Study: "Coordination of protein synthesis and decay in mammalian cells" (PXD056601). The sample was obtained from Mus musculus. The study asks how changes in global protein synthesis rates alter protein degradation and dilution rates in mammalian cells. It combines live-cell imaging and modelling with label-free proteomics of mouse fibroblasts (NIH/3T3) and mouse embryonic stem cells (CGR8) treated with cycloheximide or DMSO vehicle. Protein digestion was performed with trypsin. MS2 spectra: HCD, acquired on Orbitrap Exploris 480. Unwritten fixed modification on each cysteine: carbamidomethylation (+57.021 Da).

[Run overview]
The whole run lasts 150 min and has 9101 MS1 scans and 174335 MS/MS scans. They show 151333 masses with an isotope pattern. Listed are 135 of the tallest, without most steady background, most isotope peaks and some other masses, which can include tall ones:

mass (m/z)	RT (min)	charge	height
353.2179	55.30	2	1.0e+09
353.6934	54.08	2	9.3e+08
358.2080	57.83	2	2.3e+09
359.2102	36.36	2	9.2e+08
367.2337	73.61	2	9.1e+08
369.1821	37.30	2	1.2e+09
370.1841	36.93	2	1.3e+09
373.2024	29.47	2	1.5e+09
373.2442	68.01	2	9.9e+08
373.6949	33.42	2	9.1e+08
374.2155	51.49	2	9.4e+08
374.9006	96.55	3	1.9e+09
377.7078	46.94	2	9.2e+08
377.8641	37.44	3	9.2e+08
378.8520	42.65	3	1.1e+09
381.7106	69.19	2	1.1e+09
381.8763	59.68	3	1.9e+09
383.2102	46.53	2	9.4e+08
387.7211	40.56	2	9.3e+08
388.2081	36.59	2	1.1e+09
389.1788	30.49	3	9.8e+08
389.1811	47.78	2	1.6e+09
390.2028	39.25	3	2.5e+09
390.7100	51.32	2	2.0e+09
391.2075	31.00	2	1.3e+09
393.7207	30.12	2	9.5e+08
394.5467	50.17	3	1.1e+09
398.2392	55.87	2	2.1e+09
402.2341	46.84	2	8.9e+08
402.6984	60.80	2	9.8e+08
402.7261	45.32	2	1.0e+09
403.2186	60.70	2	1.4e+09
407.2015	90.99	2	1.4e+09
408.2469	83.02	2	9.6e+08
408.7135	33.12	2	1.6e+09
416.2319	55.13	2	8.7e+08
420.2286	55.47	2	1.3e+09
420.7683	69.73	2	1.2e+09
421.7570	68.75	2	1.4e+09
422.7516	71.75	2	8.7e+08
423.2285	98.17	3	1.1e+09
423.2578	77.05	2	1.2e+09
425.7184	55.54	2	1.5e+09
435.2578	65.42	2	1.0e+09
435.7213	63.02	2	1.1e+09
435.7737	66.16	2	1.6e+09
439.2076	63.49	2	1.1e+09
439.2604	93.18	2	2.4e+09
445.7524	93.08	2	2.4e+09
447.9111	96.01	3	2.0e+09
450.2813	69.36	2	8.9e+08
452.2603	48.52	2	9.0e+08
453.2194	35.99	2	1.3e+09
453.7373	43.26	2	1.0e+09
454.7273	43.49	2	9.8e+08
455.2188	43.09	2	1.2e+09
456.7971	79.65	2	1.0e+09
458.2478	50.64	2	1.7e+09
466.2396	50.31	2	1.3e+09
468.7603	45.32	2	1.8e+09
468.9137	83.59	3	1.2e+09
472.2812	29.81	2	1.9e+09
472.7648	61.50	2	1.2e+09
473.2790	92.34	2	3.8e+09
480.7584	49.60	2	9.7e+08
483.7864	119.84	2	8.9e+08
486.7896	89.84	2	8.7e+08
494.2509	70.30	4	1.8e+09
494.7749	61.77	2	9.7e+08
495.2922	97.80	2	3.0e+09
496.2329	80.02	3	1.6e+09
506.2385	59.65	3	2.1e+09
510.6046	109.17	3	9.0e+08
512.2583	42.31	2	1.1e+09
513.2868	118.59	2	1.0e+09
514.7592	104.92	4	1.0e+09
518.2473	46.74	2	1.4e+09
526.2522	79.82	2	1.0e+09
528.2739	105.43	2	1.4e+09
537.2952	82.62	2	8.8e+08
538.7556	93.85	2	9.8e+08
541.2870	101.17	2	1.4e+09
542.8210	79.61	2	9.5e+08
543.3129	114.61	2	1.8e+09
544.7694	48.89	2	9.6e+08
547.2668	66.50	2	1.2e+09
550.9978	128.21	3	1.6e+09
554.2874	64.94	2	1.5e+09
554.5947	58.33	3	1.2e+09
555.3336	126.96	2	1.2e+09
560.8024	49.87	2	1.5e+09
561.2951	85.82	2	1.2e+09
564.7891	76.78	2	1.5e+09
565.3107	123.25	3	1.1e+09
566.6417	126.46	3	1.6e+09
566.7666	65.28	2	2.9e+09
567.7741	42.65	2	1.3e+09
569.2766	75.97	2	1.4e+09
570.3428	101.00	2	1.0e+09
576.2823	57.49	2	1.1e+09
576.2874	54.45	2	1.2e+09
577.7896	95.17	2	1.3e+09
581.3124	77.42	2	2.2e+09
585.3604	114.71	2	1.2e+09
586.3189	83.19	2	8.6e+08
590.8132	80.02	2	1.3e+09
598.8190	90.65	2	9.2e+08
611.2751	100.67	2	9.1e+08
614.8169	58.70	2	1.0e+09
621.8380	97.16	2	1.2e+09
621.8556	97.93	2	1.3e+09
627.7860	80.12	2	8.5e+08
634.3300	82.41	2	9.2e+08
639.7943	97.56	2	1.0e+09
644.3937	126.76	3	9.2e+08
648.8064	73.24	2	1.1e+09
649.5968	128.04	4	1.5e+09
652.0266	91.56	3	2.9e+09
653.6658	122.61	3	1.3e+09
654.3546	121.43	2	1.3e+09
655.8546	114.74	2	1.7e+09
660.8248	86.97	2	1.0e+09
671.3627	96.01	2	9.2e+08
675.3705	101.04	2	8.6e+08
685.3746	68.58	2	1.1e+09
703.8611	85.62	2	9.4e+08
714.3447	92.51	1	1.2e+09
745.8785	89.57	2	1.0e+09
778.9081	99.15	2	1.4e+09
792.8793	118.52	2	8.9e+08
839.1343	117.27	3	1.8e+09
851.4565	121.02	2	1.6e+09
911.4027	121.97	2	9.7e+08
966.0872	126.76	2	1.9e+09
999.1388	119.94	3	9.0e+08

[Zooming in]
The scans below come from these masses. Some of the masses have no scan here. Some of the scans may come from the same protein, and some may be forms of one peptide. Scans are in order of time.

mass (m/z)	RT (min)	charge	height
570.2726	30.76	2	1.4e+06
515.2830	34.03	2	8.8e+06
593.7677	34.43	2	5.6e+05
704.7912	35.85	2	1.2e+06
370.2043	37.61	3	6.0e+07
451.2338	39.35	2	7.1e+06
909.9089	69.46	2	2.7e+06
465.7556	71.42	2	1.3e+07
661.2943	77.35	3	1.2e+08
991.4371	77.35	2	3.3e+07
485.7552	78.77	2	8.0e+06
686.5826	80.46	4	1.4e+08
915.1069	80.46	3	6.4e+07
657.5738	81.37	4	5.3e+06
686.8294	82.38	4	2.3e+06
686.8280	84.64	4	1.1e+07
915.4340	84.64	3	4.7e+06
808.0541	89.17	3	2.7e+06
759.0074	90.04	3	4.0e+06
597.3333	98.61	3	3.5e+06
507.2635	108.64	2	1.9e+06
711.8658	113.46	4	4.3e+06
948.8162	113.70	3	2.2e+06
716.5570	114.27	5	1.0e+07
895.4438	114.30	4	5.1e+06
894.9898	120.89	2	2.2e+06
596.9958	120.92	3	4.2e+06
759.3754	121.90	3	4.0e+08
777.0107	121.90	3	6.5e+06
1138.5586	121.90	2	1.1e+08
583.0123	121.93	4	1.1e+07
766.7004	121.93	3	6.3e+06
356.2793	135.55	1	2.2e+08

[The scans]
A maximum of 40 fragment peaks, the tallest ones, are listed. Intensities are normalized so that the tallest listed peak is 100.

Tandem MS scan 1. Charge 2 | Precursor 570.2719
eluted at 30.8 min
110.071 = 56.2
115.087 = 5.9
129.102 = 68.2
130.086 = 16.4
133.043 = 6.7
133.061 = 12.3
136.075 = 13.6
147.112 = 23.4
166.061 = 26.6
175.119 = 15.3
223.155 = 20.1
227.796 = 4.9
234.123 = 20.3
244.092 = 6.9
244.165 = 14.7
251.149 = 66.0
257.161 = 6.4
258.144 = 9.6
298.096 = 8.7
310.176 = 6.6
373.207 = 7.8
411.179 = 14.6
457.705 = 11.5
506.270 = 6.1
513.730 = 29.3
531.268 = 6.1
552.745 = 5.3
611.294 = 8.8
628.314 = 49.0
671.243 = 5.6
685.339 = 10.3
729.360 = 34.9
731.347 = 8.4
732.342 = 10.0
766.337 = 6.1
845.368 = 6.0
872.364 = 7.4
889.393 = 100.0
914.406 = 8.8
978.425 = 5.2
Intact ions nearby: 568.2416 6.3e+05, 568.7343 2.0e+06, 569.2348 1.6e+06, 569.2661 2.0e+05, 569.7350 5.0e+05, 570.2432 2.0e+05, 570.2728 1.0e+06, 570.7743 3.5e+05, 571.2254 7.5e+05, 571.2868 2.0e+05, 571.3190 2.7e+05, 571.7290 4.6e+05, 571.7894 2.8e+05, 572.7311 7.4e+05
Sequence: LHCTPGNGQR
Chance of being right: 99%
From: 2',5'-phosphodiesterase 12 (Pde12, Q3TIU4)
Matched peaks:
  110.071 imm H
  133.043 imm C(cam)
  175.119 y1
  223.155 a2
  251.149 b2
  298.096 HC internal
  411.179 b3
  513.730 y9 2+
  531.268 y5
  611.294 y6-NH3
  628.314 y6
  729.360 y7
  872.364 y8-NH3
  889.393 y8

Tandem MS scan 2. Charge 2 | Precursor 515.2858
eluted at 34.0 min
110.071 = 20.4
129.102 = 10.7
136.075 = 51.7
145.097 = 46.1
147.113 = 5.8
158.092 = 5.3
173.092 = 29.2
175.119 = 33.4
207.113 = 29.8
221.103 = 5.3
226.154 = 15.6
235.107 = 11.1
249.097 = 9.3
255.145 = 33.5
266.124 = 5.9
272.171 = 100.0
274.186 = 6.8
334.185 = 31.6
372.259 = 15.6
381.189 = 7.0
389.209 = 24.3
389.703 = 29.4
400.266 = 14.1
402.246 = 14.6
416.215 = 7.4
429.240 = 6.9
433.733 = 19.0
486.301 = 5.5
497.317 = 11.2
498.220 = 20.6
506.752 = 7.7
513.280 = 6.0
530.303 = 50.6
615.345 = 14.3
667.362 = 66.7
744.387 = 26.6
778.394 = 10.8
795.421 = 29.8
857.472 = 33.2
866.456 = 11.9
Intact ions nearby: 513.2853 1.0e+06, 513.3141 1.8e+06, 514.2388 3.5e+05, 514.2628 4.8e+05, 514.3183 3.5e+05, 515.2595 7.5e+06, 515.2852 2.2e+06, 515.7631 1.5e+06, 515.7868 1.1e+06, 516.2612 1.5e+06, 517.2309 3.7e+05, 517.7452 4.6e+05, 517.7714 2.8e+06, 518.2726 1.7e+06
Sequence: TALEENPKK
Chance of being right: 90%
From: Phosducin-like protein 3 (Pdcl3, Q8BVF2)
Matched peaks:
  129.102 y1-H2O
  145.097 a2
  147.113 y1
  173.092 b2
  372.259 y3
  429.240 y7 2+
  486.301 y4
  615.345 y5
  744.387 y6
  857.472 y7

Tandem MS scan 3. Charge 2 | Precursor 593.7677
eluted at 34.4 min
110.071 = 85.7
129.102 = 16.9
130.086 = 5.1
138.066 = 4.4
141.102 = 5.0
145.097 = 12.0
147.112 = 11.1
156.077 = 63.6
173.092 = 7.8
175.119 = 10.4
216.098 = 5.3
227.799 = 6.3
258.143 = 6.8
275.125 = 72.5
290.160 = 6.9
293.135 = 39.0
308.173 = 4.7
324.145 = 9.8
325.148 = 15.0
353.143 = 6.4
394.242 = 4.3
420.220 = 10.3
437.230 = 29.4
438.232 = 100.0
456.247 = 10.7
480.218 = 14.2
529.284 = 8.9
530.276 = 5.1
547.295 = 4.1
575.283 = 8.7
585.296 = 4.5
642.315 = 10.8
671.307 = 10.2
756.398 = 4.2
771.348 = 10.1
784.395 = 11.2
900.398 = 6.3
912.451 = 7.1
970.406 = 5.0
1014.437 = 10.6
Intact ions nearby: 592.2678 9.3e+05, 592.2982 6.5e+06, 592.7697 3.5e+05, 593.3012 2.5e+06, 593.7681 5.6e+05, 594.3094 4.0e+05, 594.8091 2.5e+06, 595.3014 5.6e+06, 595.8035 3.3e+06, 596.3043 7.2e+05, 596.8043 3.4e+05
Sequence: TANEECGHLR
Chance of being right: 99%
From: FYVE and coiled-coil domain-containing protein 1 (Fyco1, Q8VDC1)
Matched peaks:
  110.071 imm H
  145.097 a2
  173.092 b2
  175.119 y1
  308.173 GHL internal
  642.315 y5
  771.348 y6
  900.398 y7
  1014.437 y8

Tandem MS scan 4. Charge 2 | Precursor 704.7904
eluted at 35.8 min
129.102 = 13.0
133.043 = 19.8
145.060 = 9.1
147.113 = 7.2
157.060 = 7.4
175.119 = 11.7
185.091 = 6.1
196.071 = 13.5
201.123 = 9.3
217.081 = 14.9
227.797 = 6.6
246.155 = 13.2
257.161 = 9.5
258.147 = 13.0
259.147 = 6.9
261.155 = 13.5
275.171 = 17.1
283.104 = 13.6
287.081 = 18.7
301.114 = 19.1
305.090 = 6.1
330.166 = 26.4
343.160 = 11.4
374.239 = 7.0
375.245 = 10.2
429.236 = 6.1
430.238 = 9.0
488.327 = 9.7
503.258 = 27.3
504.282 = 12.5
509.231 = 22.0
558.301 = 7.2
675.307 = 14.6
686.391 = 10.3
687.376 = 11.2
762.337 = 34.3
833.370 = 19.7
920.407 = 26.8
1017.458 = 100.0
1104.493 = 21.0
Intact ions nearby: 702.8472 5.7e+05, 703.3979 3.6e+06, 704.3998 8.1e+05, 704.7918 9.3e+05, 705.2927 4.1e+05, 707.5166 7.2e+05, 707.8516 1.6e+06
Sequence: GSCSPSASGDAGEAR
Chance of being right: 99%
From: Methionine--tRNA ligase, mitochondrial (Mars2, Q499X9)
Matched peaks:
  133.043 imm C(cam)
  145.060 b2
  175.119 y1
  185.091 SP internal
  246.155 y2
  287.081 b3-H2O
  301.114 GDAG internal
  305.090 b3
  343.160 SPSA internal
  503.258 y5
  509.231 y11 2+
  675.307 y7
  762.337 y8
  833.370 y9
  920.407 y10
  1017.458 y11
  1104.493 y12

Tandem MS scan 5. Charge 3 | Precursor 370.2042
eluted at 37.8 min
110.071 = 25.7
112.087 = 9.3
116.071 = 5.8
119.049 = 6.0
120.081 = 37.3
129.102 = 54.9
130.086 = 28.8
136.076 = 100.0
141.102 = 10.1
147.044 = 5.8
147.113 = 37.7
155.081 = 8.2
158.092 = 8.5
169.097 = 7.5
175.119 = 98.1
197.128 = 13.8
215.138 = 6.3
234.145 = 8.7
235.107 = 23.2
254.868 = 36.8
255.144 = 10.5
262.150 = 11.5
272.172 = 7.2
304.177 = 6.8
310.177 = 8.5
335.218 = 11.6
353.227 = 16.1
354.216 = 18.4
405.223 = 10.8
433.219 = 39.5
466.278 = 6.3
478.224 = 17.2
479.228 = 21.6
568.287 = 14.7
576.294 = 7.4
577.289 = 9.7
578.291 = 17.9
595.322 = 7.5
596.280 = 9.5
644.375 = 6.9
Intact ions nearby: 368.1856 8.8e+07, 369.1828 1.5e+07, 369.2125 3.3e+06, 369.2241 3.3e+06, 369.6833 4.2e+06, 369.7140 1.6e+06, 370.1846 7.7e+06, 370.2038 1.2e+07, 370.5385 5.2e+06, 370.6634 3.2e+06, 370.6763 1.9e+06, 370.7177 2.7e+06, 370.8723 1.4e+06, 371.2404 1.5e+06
Sequence: unknown

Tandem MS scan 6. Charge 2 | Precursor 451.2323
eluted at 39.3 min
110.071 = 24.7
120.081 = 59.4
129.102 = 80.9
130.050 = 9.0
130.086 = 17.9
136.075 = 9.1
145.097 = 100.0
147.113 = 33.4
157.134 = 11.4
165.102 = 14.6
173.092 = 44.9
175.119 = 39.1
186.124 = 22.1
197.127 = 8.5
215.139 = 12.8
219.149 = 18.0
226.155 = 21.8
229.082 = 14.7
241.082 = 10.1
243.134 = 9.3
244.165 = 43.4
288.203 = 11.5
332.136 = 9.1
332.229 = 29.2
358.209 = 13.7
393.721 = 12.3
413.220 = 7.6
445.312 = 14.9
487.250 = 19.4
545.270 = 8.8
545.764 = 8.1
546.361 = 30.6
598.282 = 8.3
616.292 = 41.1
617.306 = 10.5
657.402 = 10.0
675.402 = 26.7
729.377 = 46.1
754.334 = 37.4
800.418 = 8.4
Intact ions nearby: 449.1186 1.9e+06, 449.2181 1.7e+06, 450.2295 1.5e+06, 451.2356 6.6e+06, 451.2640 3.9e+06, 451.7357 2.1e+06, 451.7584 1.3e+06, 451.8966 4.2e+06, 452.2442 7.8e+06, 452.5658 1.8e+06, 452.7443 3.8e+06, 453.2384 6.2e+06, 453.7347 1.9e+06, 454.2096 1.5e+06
Compared with scan 2, this peptide measures about 128.11 Da lighter. Recurring here: scan 2's b2 and y1. Shifted by that mass: scan 2's y5 to 487.250 (y4 here), y6 to 616.292 (y5 here), y7 to 729.377 (y6 here).
Sequence: TALEENPK
Chance of being right: 99%
From: Phosducin-like protein 3 (Pdcl3, Q8BVF2)
Matched peaks:
  129.102 y1-H2O
  130.086 y1-NH3
  145.097 a2
  147.113 y1
  173.092 b2
  226.155 y2-H2O
  244.165 y2
  358.209 y3
  487.250 y4
  598.282 y5-H2O
  616.292 y5
  729.377 y6
  800.418 y7

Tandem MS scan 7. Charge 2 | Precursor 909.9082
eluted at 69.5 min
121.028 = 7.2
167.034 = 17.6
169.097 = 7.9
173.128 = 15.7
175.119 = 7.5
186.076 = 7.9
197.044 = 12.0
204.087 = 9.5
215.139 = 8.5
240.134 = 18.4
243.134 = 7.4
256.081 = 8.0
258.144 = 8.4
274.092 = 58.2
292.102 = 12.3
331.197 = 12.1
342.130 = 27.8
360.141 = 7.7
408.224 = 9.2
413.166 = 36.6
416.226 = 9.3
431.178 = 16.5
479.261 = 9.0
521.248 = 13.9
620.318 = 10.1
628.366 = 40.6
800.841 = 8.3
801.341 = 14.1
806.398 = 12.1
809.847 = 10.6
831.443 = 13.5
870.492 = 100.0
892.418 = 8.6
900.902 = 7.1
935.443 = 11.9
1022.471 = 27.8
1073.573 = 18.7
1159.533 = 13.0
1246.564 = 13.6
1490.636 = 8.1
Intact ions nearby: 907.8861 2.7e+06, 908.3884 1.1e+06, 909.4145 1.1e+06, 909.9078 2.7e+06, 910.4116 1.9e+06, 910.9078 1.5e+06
Sequence: TVQDESHSEWVSCVR
Chance of being right: 99%
From: Small ribosomal subunit protein RACK1 (Rack1, P68040)
Matched peaks:
  173.128 a2
  175.119 y1
  521.248 y4
  620.318 y5
  800.841 y13-H2O 2+
  801.341 y13-NH3 2+
  806.398 y6
  809.847 y13 2+
  900.902 parent-H2O 2+
  935.443 y7
  1022.471 y8
  1159.533 y9
  1246.564 y10
  1490.636 y12

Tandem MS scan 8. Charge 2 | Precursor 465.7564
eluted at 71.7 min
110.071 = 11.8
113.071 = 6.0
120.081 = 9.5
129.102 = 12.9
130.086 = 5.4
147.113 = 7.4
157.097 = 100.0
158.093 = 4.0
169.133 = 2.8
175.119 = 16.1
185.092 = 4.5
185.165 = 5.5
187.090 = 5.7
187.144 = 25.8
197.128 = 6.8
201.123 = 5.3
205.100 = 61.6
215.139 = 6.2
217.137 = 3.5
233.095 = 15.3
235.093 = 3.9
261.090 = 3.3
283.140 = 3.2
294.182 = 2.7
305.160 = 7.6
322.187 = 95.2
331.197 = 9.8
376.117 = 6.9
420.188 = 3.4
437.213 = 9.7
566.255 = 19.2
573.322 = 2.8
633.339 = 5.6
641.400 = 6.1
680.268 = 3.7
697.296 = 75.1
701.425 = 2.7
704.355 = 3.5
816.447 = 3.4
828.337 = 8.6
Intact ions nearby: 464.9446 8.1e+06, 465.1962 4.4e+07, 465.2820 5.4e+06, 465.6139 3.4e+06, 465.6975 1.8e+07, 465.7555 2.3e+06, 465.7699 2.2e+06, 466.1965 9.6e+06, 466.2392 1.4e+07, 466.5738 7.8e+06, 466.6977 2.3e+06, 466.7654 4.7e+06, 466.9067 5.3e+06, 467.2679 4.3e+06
Sequence: SPLPVDFR
Chance of being right: 98%
From: AlkB homolog 1, histone H2A dioxygenase (Alkbh1, E0CYA7)
Matched peaks:
  120.081 imm F
  157.097 a2
  158.093 y1-NH3
  169.133 PV-CO internal
  175.119 y1
  185.092 b2
  197.128 PV internal
  305.160 y2-NH3
  322.187 y2
  420.188 y3-NH3
  437.213 y3
  633.339 y5

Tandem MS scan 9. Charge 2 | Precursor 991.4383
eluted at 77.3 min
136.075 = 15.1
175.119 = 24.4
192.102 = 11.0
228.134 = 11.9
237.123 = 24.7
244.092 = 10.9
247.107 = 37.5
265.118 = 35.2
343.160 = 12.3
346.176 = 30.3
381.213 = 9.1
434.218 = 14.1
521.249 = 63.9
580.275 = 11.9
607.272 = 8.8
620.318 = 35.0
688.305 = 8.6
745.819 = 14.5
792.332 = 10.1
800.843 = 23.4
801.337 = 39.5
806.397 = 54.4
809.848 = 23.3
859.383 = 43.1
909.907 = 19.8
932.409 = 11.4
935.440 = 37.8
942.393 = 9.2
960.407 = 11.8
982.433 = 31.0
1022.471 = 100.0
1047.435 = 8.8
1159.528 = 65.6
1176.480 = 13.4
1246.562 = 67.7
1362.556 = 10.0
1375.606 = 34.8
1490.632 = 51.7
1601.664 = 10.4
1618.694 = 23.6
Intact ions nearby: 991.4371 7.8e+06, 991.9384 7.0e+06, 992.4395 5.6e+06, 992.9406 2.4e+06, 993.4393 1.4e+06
Relative to scan 7, the neutral mass is about 163.06 Da heavier. Recurring here: that scan's y5, y6, y7, y8, y9, y10, y12 and y13 2+.
Sequence: YTVQDESHSEWVSCVR
Chance of being right: 99%
From: Small ribosomal subunit protein RACK1 (Rack1, P68040)
Matched peaks:
  136.075 imm Y
  175.119 y1
  228.134 VQ internal
  237.123 a2
  244.092 QD internal
  247.107 b2-H2O
  265.118 b2
  343.160 VQD internal
  346.176 b3-H2O
  434.218 y3
  521.249 y4
  607.272 b5
  620.318 y5
  688.305 y11 2+
  745.819 y12 2+
  800.843 y13-H2O 2+
  801.337 y13-NH3 2+
  806.397 y6
  809.848 y13 2+
  859.383 y14 2+
  909.907 y15 2+
  932.409 a8
  935.440 y7
  942.393 b8-H2O
  960.407 b8
  982.433 parent-H2O 2+
  1022.471 y8
  1047.435 b9
  1159.528 y9
  1176.480 b10
  1246.562 y10
  1362.556 b11
  1375.606 y11
  1490.632 y12
  1601.664 y13-NH3
  1618.694 y13

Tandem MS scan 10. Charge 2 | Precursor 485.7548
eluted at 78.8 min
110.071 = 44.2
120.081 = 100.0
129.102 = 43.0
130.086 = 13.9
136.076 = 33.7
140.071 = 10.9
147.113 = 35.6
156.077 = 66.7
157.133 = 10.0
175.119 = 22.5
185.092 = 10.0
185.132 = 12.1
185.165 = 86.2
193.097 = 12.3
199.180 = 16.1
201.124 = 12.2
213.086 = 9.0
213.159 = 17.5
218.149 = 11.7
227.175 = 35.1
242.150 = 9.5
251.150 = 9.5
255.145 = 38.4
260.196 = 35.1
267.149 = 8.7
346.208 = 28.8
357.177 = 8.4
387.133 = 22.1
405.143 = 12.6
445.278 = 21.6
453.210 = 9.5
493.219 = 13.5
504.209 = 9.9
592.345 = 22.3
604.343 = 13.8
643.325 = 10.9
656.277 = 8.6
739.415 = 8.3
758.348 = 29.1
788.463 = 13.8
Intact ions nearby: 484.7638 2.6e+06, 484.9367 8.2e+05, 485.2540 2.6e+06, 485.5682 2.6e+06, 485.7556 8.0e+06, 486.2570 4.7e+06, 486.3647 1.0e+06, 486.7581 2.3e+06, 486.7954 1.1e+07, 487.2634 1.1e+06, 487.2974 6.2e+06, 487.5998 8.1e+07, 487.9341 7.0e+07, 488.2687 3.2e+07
Sequence: ETFFVGAAK selected as M+1
Chance of being right: 90%
Matched peaks:
  120.081 imm F
  129.102 y1-H2O
  130.086 y1-NH3
  147.113 y1
  201.124 y2-NH3
  213.086 b2-H2O
  218.149 y2
  346.208 y4
  445.278 y5
  592.345 y6
  739.415 y7

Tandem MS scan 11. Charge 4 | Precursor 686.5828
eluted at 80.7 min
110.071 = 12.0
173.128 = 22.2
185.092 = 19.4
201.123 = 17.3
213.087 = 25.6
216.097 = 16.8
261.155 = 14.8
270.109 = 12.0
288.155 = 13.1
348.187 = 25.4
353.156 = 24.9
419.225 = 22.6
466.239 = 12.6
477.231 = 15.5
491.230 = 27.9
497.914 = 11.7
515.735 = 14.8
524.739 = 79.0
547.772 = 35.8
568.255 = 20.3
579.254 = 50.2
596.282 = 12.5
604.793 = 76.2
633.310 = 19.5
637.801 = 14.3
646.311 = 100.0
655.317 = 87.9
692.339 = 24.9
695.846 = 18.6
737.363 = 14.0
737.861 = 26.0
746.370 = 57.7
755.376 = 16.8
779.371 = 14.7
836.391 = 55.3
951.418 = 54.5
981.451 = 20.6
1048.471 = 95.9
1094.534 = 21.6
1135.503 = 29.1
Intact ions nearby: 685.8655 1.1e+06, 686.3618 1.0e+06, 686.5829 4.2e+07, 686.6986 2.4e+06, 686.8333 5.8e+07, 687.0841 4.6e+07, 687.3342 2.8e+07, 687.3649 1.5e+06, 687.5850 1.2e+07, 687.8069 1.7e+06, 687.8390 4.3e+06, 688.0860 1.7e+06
Sequence: TNHIGHTGYLNTVTVSPDGSLCASGGK
Chance of being right: 99%
From: Small ribosomal subunit protein RACK1 (Rack1, P68040)
Matched peaks:
  110.071 imm H
  173.128 TV-CO internal
  185.092 SP internal
  201.123 TV internal
  213.087 PD internal
  216.097 b2
  261.155 y3
  270.109 PDG internal
  288.155 TVS internal
  348.187 y4
  353.156 b3
  419.225 y5
  466.239 b4
  491.230 b9 2+
  515.735 y11-H2O 2+
  524.739 y11 2+
  547.772 b10 2+
  568.255 y12 2+
  579.254 y6
  596.282 b11-NH3 2+
  604.793 b11 2+
  646.311 b12-H2O 2+
  655.317 b12 2+
  692.339 y7
  695.846 b13-H2O 2+
  746.370 b14-H2O 2+
  755.376 b14 2+
  779.371 y8
  836.391 y9
  951.418 y10
  981.451 b9
  1048.471 y11
  1094.534 b10
  1135.503 y12

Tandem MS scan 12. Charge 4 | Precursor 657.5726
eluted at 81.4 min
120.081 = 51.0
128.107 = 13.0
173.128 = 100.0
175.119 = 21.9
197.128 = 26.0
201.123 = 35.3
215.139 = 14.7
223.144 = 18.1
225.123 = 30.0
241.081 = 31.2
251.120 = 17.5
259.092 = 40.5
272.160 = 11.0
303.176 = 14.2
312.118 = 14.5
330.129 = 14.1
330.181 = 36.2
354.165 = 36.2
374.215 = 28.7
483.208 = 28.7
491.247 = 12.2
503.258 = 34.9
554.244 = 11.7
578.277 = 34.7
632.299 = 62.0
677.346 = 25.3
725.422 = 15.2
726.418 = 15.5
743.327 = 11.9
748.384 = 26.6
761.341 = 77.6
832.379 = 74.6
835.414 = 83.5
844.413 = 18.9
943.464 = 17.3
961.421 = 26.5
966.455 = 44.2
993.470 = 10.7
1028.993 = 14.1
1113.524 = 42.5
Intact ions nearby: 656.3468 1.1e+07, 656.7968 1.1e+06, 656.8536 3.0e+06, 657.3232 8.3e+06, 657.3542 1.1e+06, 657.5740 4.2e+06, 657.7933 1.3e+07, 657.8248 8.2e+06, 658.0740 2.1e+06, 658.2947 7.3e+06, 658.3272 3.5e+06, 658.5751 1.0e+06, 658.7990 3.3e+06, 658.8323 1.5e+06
Sequence: SIELQATDGHDRPLTDCTIVNSGK
Chance of being right: 50%
Other candidates: MGDTNTGLALAYAKEQLFAEEAGAR (20%); something unlisted (30%)
From: Peptidyl-prolyl cis-trans isomerase C (Ppic, P30412), if the peptide is right
Matched peaks for the first candidate:
  173.128 a2
  201.123 b2
  993.470 y9
  1028.993 y19 2+

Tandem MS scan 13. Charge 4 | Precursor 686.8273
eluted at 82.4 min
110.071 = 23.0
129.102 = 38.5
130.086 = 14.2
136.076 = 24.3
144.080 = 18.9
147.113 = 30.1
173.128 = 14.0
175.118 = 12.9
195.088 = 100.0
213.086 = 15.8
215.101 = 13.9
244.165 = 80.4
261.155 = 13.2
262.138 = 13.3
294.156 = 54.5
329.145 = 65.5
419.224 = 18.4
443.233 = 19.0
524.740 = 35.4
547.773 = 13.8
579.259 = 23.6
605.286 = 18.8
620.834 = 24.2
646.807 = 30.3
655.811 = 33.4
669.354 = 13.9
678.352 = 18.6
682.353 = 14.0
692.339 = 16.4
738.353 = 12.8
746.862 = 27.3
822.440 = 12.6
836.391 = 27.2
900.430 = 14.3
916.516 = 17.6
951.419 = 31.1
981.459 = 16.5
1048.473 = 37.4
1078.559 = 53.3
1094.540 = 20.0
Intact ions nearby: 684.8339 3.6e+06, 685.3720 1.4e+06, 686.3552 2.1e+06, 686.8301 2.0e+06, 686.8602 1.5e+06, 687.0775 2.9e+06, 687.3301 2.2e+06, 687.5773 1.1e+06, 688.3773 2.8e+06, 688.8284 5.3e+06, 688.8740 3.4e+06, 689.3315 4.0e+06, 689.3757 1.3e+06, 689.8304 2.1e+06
Against scan 11, the neutral mass is about 0.98 Da heavier. Recurring here: scan 11's y3, y5, y6, y7, y9, y10, y11 and y11 2+. Shifted by that mass, divided by the ion's charge: that scan's b11 2+ to 605.286, b12 2+ to 655.811.
Sequence: TNHIGHTGYLN[Deamidated]TVTVSPDGSLCASGGK
Chance of being right: 98%
From: Small ribosomal subunit protein RACK1 (Rack1, P68040)
Matched peaks:
  110.071 imm H
  129.102 y1-H2O
  130.086 y1-NH3
  136.076 imm Y
  147.113 y1
  195.088 GH internal
  213.086 PD internal
  261.155 y3
  262.138 b5 2+
  419.224 y5
  524.740 y11 2+
  547.773 b10 2+
  579.259 y6
  605.286 b11 2+
  646.807 b12-H2O 2+
  655.811 b12 2+
  692.339 y7
  746.862 b14-H2O 2+
  836.391 y9
  951.419 y10
  981.459 b9
  1048.473 y11
  1094.540 b10

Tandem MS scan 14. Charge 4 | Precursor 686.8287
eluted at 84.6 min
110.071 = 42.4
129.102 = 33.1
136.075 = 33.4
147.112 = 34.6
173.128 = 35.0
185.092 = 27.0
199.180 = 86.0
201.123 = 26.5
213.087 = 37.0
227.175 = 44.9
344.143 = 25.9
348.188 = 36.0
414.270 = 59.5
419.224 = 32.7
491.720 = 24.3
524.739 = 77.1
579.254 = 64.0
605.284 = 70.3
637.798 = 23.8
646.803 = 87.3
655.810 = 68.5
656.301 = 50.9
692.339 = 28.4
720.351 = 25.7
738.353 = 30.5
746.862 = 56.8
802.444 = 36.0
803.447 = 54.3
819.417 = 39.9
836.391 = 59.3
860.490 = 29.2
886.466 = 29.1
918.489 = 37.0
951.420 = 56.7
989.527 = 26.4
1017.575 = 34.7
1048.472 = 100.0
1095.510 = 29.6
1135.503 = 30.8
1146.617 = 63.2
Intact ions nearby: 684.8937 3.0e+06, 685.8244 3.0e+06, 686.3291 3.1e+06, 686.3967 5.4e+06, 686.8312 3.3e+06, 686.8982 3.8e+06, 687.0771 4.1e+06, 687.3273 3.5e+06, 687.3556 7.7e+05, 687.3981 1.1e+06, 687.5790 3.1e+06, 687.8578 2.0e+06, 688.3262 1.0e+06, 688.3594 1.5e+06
The same precursor as scan 13, but 2 min later. A modification may sit on another residue here, which would move the fragments between the two sites. Shared peaks include scan 13's y1, y5, y6, y7, y9, y10, y11 and y11 2+.
Sequence: TN[Deamidated]HIGHTGYLNTVTVSPDGSLCASGGK
Chance of being right: 85%
Other candidates: something unlisted (15%)
From: Small ribosomal subunit protein RACK1 (Rack1, P68040)
Matched peaks:
  110.071 imm H
  129.102 y1-H2O
  136.075 imm Y
  147.112 y1
  173.128 TV-CO internal
  185.092 SP internal
  201.123 TV internal
  213.087 PD internal
  348.188 y4
  419.224 y5
  491.720 b9 2+
  524.739 y11 2+
  579.254 y6
  605.284 b11 2+
  646.803 b12-H2O 2+
  655.810 b12 2+
  692.339 y7
  746.862 b14-H2O 2+
  836.391 y9
  951.420 y10
  1048.472 y11
  1135.503 y12

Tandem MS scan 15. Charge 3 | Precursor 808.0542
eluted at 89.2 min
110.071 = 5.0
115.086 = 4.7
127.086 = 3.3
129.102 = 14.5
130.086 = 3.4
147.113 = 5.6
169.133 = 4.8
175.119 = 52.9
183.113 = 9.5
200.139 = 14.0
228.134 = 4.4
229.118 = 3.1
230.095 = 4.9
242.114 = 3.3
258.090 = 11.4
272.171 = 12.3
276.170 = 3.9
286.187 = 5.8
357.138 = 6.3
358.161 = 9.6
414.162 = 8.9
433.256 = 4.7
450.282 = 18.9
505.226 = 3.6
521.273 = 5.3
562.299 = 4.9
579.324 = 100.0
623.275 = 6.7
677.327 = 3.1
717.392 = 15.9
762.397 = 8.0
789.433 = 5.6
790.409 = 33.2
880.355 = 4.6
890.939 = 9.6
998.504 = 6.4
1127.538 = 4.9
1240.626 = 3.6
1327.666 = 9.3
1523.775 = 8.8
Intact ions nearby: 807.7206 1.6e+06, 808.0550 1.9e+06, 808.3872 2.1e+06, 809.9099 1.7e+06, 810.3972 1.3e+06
Sequence: QVGPSGDPCPVSLESGHPVSWTK selected as M+1
Chance of being right: 90%
From: Methionine--tRNA ligase, mitochondrial (Mars2, Q499X9)
Matched peaks:
  110.071 imm H
  129.102 y1-H2O
  130.086 y1-NH3
  147.113 y1
  200.139 a2
  228.134 b2
  242.114 GPS internal
  357.138 PSGD internal
  521.273 y4
  623.275 b7-H2O
  717.392 y6
  762.397 y14 2+
  880.355 b9-H2O
  890.939 y16 2+
  998.504 y9
  1127.538 y10
  1240.626 y11
  1327.666 y12
  1523.775 y14

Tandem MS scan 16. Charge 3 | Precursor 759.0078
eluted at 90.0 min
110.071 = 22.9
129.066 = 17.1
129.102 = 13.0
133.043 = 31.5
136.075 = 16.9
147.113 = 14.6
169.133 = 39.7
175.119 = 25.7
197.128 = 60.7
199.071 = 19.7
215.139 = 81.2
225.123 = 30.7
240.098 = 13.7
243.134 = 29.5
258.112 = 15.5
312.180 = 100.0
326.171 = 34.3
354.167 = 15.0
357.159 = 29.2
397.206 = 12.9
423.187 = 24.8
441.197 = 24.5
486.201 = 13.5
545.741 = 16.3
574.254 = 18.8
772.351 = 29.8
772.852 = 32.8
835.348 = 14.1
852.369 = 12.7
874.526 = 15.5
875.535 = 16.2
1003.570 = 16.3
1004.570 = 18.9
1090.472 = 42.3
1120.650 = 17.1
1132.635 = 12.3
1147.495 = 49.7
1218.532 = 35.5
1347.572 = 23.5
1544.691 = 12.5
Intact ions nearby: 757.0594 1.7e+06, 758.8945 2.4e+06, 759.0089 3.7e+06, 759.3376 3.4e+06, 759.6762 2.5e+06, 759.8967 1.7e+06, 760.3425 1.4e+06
Sequence: ELESLCPVEAGPGTCTFDHR
Chance of being right: 99%
From: 2',5'-phosphodiesterase 12 (Pde12, Q3TIU4)
Matched peaks:
  110.071 imm H
  129.066 AG internal
  133.043 imm C(cam)
  169.133 PV-CO internal
  175.119 y1
  197.128 PV internal
  215.139 a2
  225.123 b2-H2O
  243.134 b2
  312.180 y2
  326.171 PVE internal
  354.167 b3-H2O
  357.159 CPV internal
  397.206 PVEA internal
  441.197 b4-H2O
  486.201 CPVE internal
  545.741 y9 2+
  574.254 y10 2+
  772.351 y14 2+
  772.852 y14 2+ M+1
  835.348 y6
  852.369 y15 2+
  1090.472 y9
  1147.495 y10
  1218.532 y11
  1347.572 y12

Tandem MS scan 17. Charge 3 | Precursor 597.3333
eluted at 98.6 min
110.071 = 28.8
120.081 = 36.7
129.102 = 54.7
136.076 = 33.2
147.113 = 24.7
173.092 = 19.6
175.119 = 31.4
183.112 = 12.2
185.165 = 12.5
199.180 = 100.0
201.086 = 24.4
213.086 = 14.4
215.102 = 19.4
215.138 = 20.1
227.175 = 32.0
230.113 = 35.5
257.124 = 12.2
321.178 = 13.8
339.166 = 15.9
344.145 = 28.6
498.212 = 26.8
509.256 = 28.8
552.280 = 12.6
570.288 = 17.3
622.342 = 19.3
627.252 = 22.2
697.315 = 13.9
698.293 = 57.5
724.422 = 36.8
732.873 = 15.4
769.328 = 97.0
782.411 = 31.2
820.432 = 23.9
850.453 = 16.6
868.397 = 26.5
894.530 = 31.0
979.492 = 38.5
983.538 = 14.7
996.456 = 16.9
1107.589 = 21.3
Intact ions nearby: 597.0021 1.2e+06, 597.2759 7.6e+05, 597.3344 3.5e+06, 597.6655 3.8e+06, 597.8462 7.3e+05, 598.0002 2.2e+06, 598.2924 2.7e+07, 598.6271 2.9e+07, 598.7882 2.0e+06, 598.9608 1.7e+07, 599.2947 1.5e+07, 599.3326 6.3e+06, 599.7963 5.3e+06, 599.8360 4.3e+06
Sequence: IIVDELKQ[Deamidated]EVISTSSK
Chance of being right: 99%
From: Small ribosomal subunit protein RACK1 (Rack1, P68040)
Matched peaks:
  129.102 y1-H2O
  147.113 y1
  199.180 a2
  227.175 b2
  321.178 y3
  344.145 VDE internal
  509.256 y5
  622.342 y6
  732.873 y13 2+
  782.411 y14 2+
  850.453 y8
  979.492 y9
  1107.589 y10

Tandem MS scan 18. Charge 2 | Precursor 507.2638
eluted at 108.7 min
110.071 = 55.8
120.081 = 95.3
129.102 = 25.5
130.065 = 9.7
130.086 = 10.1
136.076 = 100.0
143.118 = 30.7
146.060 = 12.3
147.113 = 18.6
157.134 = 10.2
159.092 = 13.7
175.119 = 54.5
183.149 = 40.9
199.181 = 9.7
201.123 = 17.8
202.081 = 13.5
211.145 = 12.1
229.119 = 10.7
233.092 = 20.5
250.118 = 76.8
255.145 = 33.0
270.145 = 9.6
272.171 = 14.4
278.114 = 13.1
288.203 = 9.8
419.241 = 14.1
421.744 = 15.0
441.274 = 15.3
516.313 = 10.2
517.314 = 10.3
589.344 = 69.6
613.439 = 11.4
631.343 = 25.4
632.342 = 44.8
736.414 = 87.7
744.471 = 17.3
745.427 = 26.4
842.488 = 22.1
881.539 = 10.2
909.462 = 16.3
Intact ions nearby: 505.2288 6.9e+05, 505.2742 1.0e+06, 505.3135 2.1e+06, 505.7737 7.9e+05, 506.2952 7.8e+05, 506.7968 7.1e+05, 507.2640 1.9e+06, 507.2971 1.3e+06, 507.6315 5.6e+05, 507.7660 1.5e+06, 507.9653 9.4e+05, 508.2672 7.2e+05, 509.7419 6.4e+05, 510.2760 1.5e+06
Sequence: NYFGLFPR
Chance of being right: 99%
From: RelA-associated inhibitor (Ppp1r13l, Q5I1X5)
Matched peaks:
  120.081 imm F
  136.076 imm Y
  175.119 y1
  250.118 a2
  255.145 y2-NH3
  272.171 y2
  278.114 b2
  419.241 y3
  589.344 y5
  736.414 y6

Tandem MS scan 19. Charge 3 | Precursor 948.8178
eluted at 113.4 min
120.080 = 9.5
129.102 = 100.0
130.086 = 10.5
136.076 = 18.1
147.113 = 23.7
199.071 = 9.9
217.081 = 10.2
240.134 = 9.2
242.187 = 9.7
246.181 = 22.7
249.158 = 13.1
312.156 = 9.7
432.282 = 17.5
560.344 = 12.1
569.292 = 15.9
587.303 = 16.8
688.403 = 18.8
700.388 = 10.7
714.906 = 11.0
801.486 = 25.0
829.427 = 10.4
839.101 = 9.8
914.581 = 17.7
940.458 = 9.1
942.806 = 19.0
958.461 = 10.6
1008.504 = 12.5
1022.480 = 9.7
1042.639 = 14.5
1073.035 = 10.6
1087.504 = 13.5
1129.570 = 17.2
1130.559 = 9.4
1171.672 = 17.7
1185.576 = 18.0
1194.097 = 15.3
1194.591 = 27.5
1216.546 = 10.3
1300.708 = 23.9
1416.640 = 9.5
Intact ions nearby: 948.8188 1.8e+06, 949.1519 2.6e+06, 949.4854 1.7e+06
Sequence: ESLKELEEEEAEKEEQLLQQSVVK
Chance of being right: 99%
From: Phosducin-like protein 3 (Pdcl3, Q8BVF2)
Matched peaks:
  129.102 y1-H2O
  130.086 y1-NH3
  147.113 y1
  199.071 b2-H2O
  217.081 b2
  242.187 LK internal
  246.181 y2
  312.156 b3-H2O
  432.282 y4
  560.344 y5
  569.292 b5-H2O
  587.303 b5
  688.403 y6
  700.388 b6
  714.906 y12 2+
  801.486 y7
  829.427 b7
  839.101 y21 3+
  914.581 y8
  940.458 b8-H2O
  942.806 parent-H2O 3+
  958.461 b8
  1008.504 y17 2+
  1022.480 b17 2+
  1042.639 y9
  1073.035 y18 2+
  1087.504 b9
  1129.570 y19 2+
  1171.672 y10
  1185.576 y20-NH3 2+
  1194.097 y20 2+
  1194.591 y20 2+ M+1
  1216.546 b10
  1300.708 y11
  1416.640 b12

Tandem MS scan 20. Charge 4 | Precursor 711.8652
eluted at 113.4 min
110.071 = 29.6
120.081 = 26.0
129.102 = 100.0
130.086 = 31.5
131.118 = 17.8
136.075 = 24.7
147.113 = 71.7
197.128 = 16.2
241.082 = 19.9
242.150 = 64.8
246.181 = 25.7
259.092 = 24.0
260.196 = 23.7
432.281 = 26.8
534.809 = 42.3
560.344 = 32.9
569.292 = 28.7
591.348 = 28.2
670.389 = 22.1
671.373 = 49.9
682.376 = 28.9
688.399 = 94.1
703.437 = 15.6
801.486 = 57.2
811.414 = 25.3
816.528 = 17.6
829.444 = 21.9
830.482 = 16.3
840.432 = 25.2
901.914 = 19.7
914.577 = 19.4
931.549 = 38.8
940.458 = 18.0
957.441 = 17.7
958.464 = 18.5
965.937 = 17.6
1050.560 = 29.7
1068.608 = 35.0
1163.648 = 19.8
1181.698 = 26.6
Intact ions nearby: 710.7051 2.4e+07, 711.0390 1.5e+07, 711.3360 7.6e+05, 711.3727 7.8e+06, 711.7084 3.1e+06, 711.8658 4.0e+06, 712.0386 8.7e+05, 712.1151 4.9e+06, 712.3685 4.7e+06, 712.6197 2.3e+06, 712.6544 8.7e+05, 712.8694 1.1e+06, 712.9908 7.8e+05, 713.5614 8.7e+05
The same neutral mass as scan 19, in a different charge state and at about the same time. Shared peaks include scan 19's b8, y1, y2, y4, y5, y6, y7 and y8.
Sequence: ESLKELEEEEAEKEEQLLQQSVVK
Chance of being right: 90%
From: Phosducin-like protein 3 (Pdcl3, Q8BVF2)
Matched peaks:
  129.102 y1-H2O
  130.086 y1-NH3
  147.113 y1
  241.082 EE-H2O internal
  242.150 QL internal
  246.181 y2
  259.092 EE internal
  432.281 y4
  560.344 y5
  569.292 b5-H2O
  670.389 y6-H2O
  671.373 y6-NH3
  682.376 b6-H2O
  688.399 y6
  801.486 y7
  811.414 b7-H2O
  829.444 b7
  901.914 b15 2+
  914.577 y8
  940.458 b8-H2O
  957.441 b16-NH3 2+
  958.464 b8
  965.937 b16 2+

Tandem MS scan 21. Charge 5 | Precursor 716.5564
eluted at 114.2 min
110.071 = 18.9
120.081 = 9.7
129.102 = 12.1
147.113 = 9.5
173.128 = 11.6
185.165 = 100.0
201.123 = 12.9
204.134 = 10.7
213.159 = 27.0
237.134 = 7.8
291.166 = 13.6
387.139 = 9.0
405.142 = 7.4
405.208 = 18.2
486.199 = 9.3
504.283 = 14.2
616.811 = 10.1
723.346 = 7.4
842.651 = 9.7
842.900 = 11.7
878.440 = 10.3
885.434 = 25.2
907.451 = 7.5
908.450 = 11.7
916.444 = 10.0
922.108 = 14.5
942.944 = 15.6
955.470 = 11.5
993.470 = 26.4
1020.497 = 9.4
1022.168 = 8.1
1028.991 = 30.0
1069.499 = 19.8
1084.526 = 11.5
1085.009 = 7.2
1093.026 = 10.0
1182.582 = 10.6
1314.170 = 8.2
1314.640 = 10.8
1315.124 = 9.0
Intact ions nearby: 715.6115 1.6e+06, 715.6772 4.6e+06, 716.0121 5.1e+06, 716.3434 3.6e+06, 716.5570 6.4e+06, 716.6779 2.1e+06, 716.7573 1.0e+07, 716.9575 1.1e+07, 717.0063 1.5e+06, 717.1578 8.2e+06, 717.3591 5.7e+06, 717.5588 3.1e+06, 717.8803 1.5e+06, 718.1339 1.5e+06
Sequence: VLDGMTVVHSIELQATDGHDRPLTDCTIVNSGK
Chance of being right: 90%
From: Peptidyl-prolyl cis-trans isomerase C (Ppic, P30412)
Matched peaks:
  110.071 imm H
  129.102 y1-H2O
  147.113 y1
  173.128 TV-CO internal
  185.165 a2
  201.123 TV internal
  204.134 y2
  213.159 b2
  237.134 VH internal
  291.166 y3
  405.142 DGMT internal
  405.208 y4
  504.283 y5
  878.440 y8
  885.434 y16 2+
  922.108 y25 3+
  942.944 y17 2+
  993.470 y9
  1028.991 y19 2+
  1084.526 y30 3+
  1093.026 y20 2+

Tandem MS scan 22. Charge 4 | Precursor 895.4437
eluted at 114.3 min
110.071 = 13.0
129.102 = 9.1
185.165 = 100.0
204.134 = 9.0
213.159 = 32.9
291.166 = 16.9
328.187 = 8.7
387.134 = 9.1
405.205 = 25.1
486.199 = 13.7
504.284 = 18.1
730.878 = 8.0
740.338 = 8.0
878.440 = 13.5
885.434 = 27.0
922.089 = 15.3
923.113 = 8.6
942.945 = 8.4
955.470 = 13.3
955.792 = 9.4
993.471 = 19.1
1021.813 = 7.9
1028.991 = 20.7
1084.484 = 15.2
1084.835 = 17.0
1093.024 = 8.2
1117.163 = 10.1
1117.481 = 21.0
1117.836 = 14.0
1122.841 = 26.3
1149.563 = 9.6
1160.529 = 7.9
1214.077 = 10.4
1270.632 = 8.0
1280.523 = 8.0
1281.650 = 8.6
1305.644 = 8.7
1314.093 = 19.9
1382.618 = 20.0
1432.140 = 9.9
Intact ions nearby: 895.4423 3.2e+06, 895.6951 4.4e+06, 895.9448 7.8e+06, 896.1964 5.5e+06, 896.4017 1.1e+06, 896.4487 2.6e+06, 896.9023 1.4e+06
Same neutral mass as scan 21, in a different charge state and at about the same time. The peaks in common include that scan's y4, y5, y8, y9, y16 2+, y17 2+, y19 2+ and y20 2+.
Sequence: VLDGMTVVHSIELQATDGHDRPLTDCTIVNSGK
Chance of being right: 99%
From: Peptidyl-prolyl cis-trans isomerase C (Ppic, P30412)
Matched peaks:
  110.071 imm H
  129.102 y1-H2O
  185.165 a2
  204.134 y2
  213.159 b2
  291.166 y3
  328.187 b3
  405.205 y4
  504.284 y5
  730.878 y13 2+
  878.440 y8
  885.434 y16 2+
  942.945 y17 2+
  993.471 y9
  1028.991 y19 2+
  1093.024 y20 2+
  1149.563 y21 2+
  1214.077 y22 2+
  1270.632 y23 2+
  1281.650 b12

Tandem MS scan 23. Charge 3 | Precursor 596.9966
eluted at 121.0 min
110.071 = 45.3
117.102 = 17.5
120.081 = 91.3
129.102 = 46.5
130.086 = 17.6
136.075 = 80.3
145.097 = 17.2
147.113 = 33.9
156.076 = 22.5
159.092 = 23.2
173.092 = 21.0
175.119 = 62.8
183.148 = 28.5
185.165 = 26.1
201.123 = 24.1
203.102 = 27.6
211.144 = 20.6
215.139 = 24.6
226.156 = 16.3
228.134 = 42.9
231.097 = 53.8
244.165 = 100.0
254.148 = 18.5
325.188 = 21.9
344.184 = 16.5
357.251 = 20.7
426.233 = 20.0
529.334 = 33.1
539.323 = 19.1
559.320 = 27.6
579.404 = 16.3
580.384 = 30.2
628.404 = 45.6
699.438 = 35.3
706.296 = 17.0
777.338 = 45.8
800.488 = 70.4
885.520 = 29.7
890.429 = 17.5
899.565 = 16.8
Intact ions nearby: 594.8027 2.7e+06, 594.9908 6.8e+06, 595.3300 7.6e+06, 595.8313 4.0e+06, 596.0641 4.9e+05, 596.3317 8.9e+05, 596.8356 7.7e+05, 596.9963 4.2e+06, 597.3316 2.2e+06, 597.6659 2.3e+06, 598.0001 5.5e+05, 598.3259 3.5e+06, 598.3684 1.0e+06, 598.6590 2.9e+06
Sequence: VQAEDYALVTAVATLPK
Chance of being right: 99%
From: Methionine--tRNA ligase, mitochondrial (Mars2, Q499X9)
Matched peaks:
  129.102 y1-H2O
  130.086 y1-NH3
  136.075 imm Y
  145.097 TA-CO internal
  147.113 y1
  173.092 TA internal
  183.148 LP-CO internal
  201.123 VT internal
  211.144 LP internal
  215.139 TL internal
  226.156 y2-H2O
  228.134 b2
  244.165 y2
  357.251 y3
  529.334 y5
  628.404 y6
  699.438 y7
  706.296 b6
  777.338 b7
  800.488 y8
  890.429 b8
  899.565 y9

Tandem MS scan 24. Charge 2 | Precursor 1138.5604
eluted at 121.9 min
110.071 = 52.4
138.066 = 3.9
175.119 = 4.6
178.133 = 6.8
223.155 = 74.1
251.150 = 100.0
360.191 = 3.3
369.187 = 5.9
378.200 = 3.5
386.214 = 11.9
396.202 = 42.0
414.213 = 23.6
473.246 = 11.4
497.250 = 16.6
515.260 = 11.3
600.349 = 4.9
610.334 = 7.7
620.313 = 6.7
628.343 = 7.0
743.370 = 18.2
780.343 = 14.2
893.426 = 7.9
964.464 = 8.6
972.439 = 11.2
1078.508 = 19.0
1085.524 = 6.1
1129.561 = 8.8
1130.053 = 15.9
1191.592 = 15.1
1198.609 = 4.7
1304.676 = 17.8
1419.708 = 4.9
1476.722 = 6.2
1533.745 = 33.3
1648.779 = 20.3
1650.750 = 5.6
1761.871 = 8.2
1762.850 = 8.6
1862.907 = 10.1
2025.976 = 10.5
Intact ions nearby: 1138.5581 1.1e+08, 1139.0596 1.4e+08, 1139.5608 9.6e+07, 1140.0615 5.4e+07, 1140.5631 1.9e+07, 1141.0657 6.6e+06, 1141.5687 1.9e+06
Sequence: HLYTLDGGDIINALCFSPNR
Chance of being right: 99%
From: Small ribosomal subunit protein RACK1 (Rack1, P68040)
Matched peaks:
  110.071 imm H
  175.119 y1
  223.155 a2
  251.150 b2
  360.191 LYT-H2O internal
  369.187 y3-NH3
  378.200 LYT internal
  386.214 y3
  396.202 b3-H2O
  414.213 b3
  473.246 y4
  497.250 b4-H2O
  515.260 b4
  600.349 a5
  610.334 b5-H2O
  620.313 y5
  628.343 b5
  743.370 b6
  780.343 y6
  893.426 y7
  964.464 y8
  972.439 b9
  1078.508 y9
  1085.524 b10
  1129.561 parent-H2O 2+
  1130.053 parent-NH3 2+
  1191.592 y10
  1198.609 b11
  1304.676 y11
  1419.708 y12
  1476.722 y13
  1533.745 y14
  1648.779 y15
  1862.907 y17
  2025.976 y18

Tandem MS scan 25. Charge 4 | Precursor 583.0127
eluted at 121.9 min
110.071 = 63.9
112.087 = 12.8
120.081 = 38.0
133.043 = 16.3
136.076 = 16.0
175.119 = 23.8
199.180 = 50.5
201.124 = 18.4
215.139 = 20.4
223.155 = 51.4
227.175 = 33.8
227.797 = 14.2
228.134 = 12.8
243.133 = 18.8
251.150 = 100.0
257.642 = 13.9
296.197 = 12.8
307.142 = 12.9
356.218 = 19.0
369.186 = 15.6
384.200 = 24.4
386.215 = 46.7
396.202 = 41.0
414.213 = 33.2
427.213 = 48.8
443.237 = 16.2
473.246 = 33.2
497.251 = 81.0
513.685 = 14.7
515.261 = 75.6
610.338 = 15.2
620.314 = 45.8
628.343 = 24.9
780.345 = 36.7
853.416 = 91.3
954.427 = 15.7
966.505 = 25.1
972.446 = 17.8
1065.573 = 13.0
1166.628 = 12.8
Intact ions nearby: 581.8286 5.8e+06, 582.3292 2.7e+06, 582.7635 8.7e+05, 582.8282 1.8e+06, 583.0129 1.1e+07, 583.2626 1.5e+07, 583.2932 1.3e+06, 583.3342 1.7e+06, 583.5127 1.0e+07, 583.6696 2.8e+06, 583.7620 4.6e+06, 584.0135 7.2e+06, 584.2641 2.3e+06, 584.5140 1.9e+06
Sequence: HLYTLDGGDIINALCFSPNR with an iron(III) ion in place of three protons (+52.911 Da); the site is not settled
Chance of being right: 40%
Other candidates: something unlisted (60%)
From: Small ribosomal subunit protein RACK1 (Rack1, P68040), if the peptide is right
Matched peaks:
  110.071 imm H
  112.087 imm R-NH3
  120.081 imm F
  133.043 imm C(cam)
  136.076 imm Y
  175.119 y1
  199.180 II-CO internal
  215.139 TL internal
  223.155 a2
  227.175 II internal
  228.134 IN internal
  251.150 b2
  369.186 y3-NH3
  386.215 y3
  396.202 b3-H2O
  414.213 b3
  473.246 y4
  497.251 b4-H2O
  515.261 b4
  610.338 b5-H2O
  620.314 y5
  628.343 b5
  780.345 y6

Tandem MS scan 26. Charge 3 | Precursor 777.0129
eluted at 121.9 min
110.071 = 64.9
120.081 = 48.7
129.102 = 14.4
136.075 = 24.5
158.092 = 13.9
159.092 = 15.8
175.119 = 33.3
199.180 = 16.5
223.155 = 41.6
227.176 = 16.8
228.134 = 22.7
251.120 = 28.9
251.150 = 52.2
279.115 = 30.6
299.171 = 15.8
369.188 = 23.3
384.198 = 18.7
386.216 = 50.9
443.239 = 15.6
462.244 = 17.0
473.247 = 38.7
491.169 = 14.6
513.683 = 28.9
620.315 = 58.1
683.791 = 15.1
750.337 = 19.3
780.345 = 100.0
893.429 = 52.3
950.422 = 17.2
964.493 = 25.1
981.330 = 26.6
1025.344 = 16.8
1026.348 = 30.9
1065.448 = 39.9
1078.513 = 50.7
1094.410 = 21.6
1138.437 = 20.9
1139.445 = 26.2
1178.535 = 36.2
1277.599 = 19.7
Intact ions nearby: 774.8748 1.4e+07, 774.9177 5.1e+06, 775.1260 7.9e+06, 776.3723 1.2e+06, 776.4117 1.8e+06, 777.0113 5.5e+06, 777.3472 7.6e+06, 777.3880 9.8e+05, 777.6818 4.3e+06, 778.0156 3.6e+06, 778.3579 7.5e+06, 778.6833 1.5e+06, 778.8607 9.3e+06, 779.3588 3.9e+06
Against scan 24, the neutral mass is about 52.91 Da heavier. Shared peaks include scan 24's b2, y1, y3, y4, y5, y6, y7 and y9. Moved by the same mass: that scan's b10 to 1138.437.
Sequence: HLYTLDGGDIINALCFSPNR, carrying an iron(III) ion in place of three protons (+52.911 Da) at an undetermined site
Chance of being right: 90%
From: Small ribosomal subunit protein RACK1 (Rack1, P68040)
Matched peaks:
  110.071 imm H
  120.081 imm F
  136.075 imm Y
  158.092 y1-NH3
  175.119 y1
  199.180 II-CO internal
  223.155 a2
  227.176 II internal
  228.134 IN internal
  251.150 b2
  299.171 INA internal
  369.188 y3-NH3
  386.216 y3
  473.247 y4
  620.315 y5
  780.345 y6
  893.429 y7
  1078.513 y9
  1138.437 b10
  1139.445 b10 M+1

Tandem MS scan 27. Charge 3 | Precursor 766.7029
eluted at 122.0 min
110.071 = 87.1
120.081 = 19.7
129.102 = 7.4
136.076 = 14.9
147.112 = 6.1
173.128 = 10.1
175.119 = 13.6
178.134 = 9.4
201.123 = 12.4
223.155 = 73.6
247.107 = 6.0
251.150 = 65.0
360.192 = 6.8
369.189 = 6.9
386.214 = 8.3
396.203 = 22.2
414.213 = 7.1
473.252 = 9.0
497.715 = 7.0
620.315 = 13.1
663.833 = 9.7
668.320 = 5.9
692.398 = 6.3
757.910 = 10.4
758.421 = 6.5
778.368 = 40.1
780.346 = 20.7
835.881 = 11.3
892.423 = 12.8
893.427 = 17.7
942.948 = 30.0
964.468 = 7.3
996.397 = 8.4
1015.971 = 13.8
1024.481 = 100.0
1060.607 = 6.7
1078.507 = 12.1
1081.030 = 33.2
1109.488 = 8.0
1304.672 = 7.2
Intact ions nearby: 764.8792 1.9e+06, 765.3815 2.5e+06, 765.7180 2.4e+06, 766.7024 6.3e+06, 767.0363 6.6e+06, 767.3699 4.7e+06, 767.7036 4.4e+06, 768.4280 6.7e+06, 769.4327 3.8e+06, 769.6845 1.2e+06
Compared with scan 24, the neutral mass is about 21.98 Da heavier. Recurring here: scan 24's y1, y3, y5, y6, y7, y8, y9 and y11.
Sequence: HLYTLDGGDIINALCFSPNR with a sodium ion in place of a proton (+21.982 Da); the site is not settled
Chance of being right: 90%
From: Small ribosomal subunit protein RACK1 (Rack1, P68040)
Matched peaks:
  110.071 imm H
  120.081 imm F
  136.076 imm Y
  175.119 y1
  223.155 a2
  251.150 b2
  369.189 y3-NH3
  386.214 y3
  396.203 b3-H2O
  414.213 b3
  497.715 b9 2+
  620.315 y5
  778.368 y14 2+
  780.346 y6
  835.881 y15 2+
  892.423 y16 2+
  893.427 y7
  942.948 y17 2+
  964.468 y8
  1015.971 y18-NH3 2+
  1024.481 y18 2+
  1078.507 y9
  1081.030 y19 2+
  1304.672 y11

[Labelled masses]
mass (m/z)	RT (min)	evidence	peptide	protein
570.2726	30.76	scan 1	LHCTPGNGQR	Pde12
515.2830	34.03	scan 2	TALEENPKK	Pdcl3
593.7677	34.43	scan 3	TANEECGHLR	Fyco1
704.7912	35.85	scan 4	GSCSPSASGDAGEAR	Mars2
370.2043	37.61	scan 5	unassigned	-
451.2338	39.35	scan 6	TALEENPK	Pdcl3
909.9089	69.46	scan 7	TVQDESHSEWVSCVR	Rack1
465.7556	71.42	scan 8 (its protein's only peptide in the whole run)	SPLPVDFR	Alkbh1 (rests on one peptide)
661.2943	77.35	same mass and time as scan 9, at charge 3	YTVQDESHSEWVSCVR	Rack1
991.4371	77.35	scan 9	YTVQDESHSEWVSCVR	Rack1
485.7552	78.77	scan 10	ETFFVGAAK selected as M+1	-
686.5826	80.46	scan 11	TNHIGHTGYLNTVTVSPDGSLCASGGK	Rack1
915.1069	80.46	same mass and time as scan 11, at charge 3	TNHIGHTGYLNTVTVSPDGSLCASGGK	Rack1
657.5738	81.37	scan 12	SIELQATDGHDRPLTDCTIVNSGK (only a guess)	Ppic, if the peptide is right
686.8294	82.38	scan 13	TNHIGHTGYLN[Deamidated]TVTVSPDGSLCASGGK	Rack1
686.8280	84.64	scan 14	TN[Deamidated]HIGHTGYLNTVTVSPDGSLCASGGK	Rack1
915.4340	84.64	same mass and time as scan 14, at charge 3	TN[Deamidated]HIGHTGYLNTVTVSPDGSLCASGGK	Rack1
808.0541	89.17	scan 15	QVGPSGDPCPVSLESGHPVSWTK selected as M+1	Mars2
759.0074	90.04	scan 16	ELESLCPVEAGPGTCTFDHR	Pde12
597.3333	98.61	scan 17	IIVDELKQ[Deamidated]EVISTSSK	Rack1
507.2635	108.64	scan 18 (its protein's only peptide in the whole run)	NYFGLFPR	Ppp1r13l (rests on one peptide)
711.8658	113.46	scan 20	ESLKELEEEEAEKEEQLLQQSVVK	Pdcl3
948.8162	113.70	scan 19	ESLKELEEEEAEKEEQLLQQSVVK	Pdcl3
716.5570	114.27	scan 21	VLDGMTVVHSIELQATDGHDRPLTDCTIVNSGK	Ppic
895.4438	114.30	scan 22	VLDGMTVVHSIELQATDGHDRPLTDCTIVNSGK	Ppic
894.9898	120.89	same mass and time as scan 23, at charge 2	VQAEDYALVTAVATLPK	Mars2
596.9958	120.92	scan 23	VQAEDYALVTAVATLPK	Mars2
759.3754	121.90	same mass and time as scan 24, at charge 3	HLYTLDGGDIINALCFSPNR	Rack1
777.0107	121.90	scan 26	HLYTLDGGDIINALCFSPNR and an iron(III) ion in place of three protons (+52.911 Da), position not fixed by the fragments	Rack1
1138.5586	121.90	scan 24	HLYTLDGGDIINALCFSPNR	Rack1
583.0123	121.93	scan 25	HLYTLDGGDIINALCFSPNR + an iron(III) ion in place of three protons (+52.911 Da) (site open) (only a guess)	Rack1, if the peptide is right
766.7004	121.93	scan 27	HLYTLDGGDIINALCFSPNR + a sodium ion in place of a proton (+21.982 Da) (site open)	Rack1
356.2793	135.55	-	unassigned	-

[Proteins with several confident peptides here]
- Scans 1 and 16: 2 peptides of 2',5'-phosphodiesterase 12 (Pde12, Q3TIU4). These scans cover residues 247-256 and 262-281 of its 608 residues.
- Scans 2, 6, 19 and 20: 3 peptides of Phosducin-like protein 3 (Pdcl3, Q8BVF2). These scans cover residues 24-47 and 207-215 of its 240 residues.
- Scans 4, 15 and 23: 3 peptides of Methionine--tRNA ligase, mitochondrial (Mars2, Q499X9). These scans cover residues 23-37, 178-200 and 435-451 of its 586 residues.
- Scans 7, 9, 11, 13, 14, 17, 24, 26 and 27: 5 peptides of Small ribosomal subunit protein RACK1 (Rack1, P68040). These scans cover residues 140-155, 186-212, 226-245 and 265-280 of its 317 residues. Scan 25 may belong here too.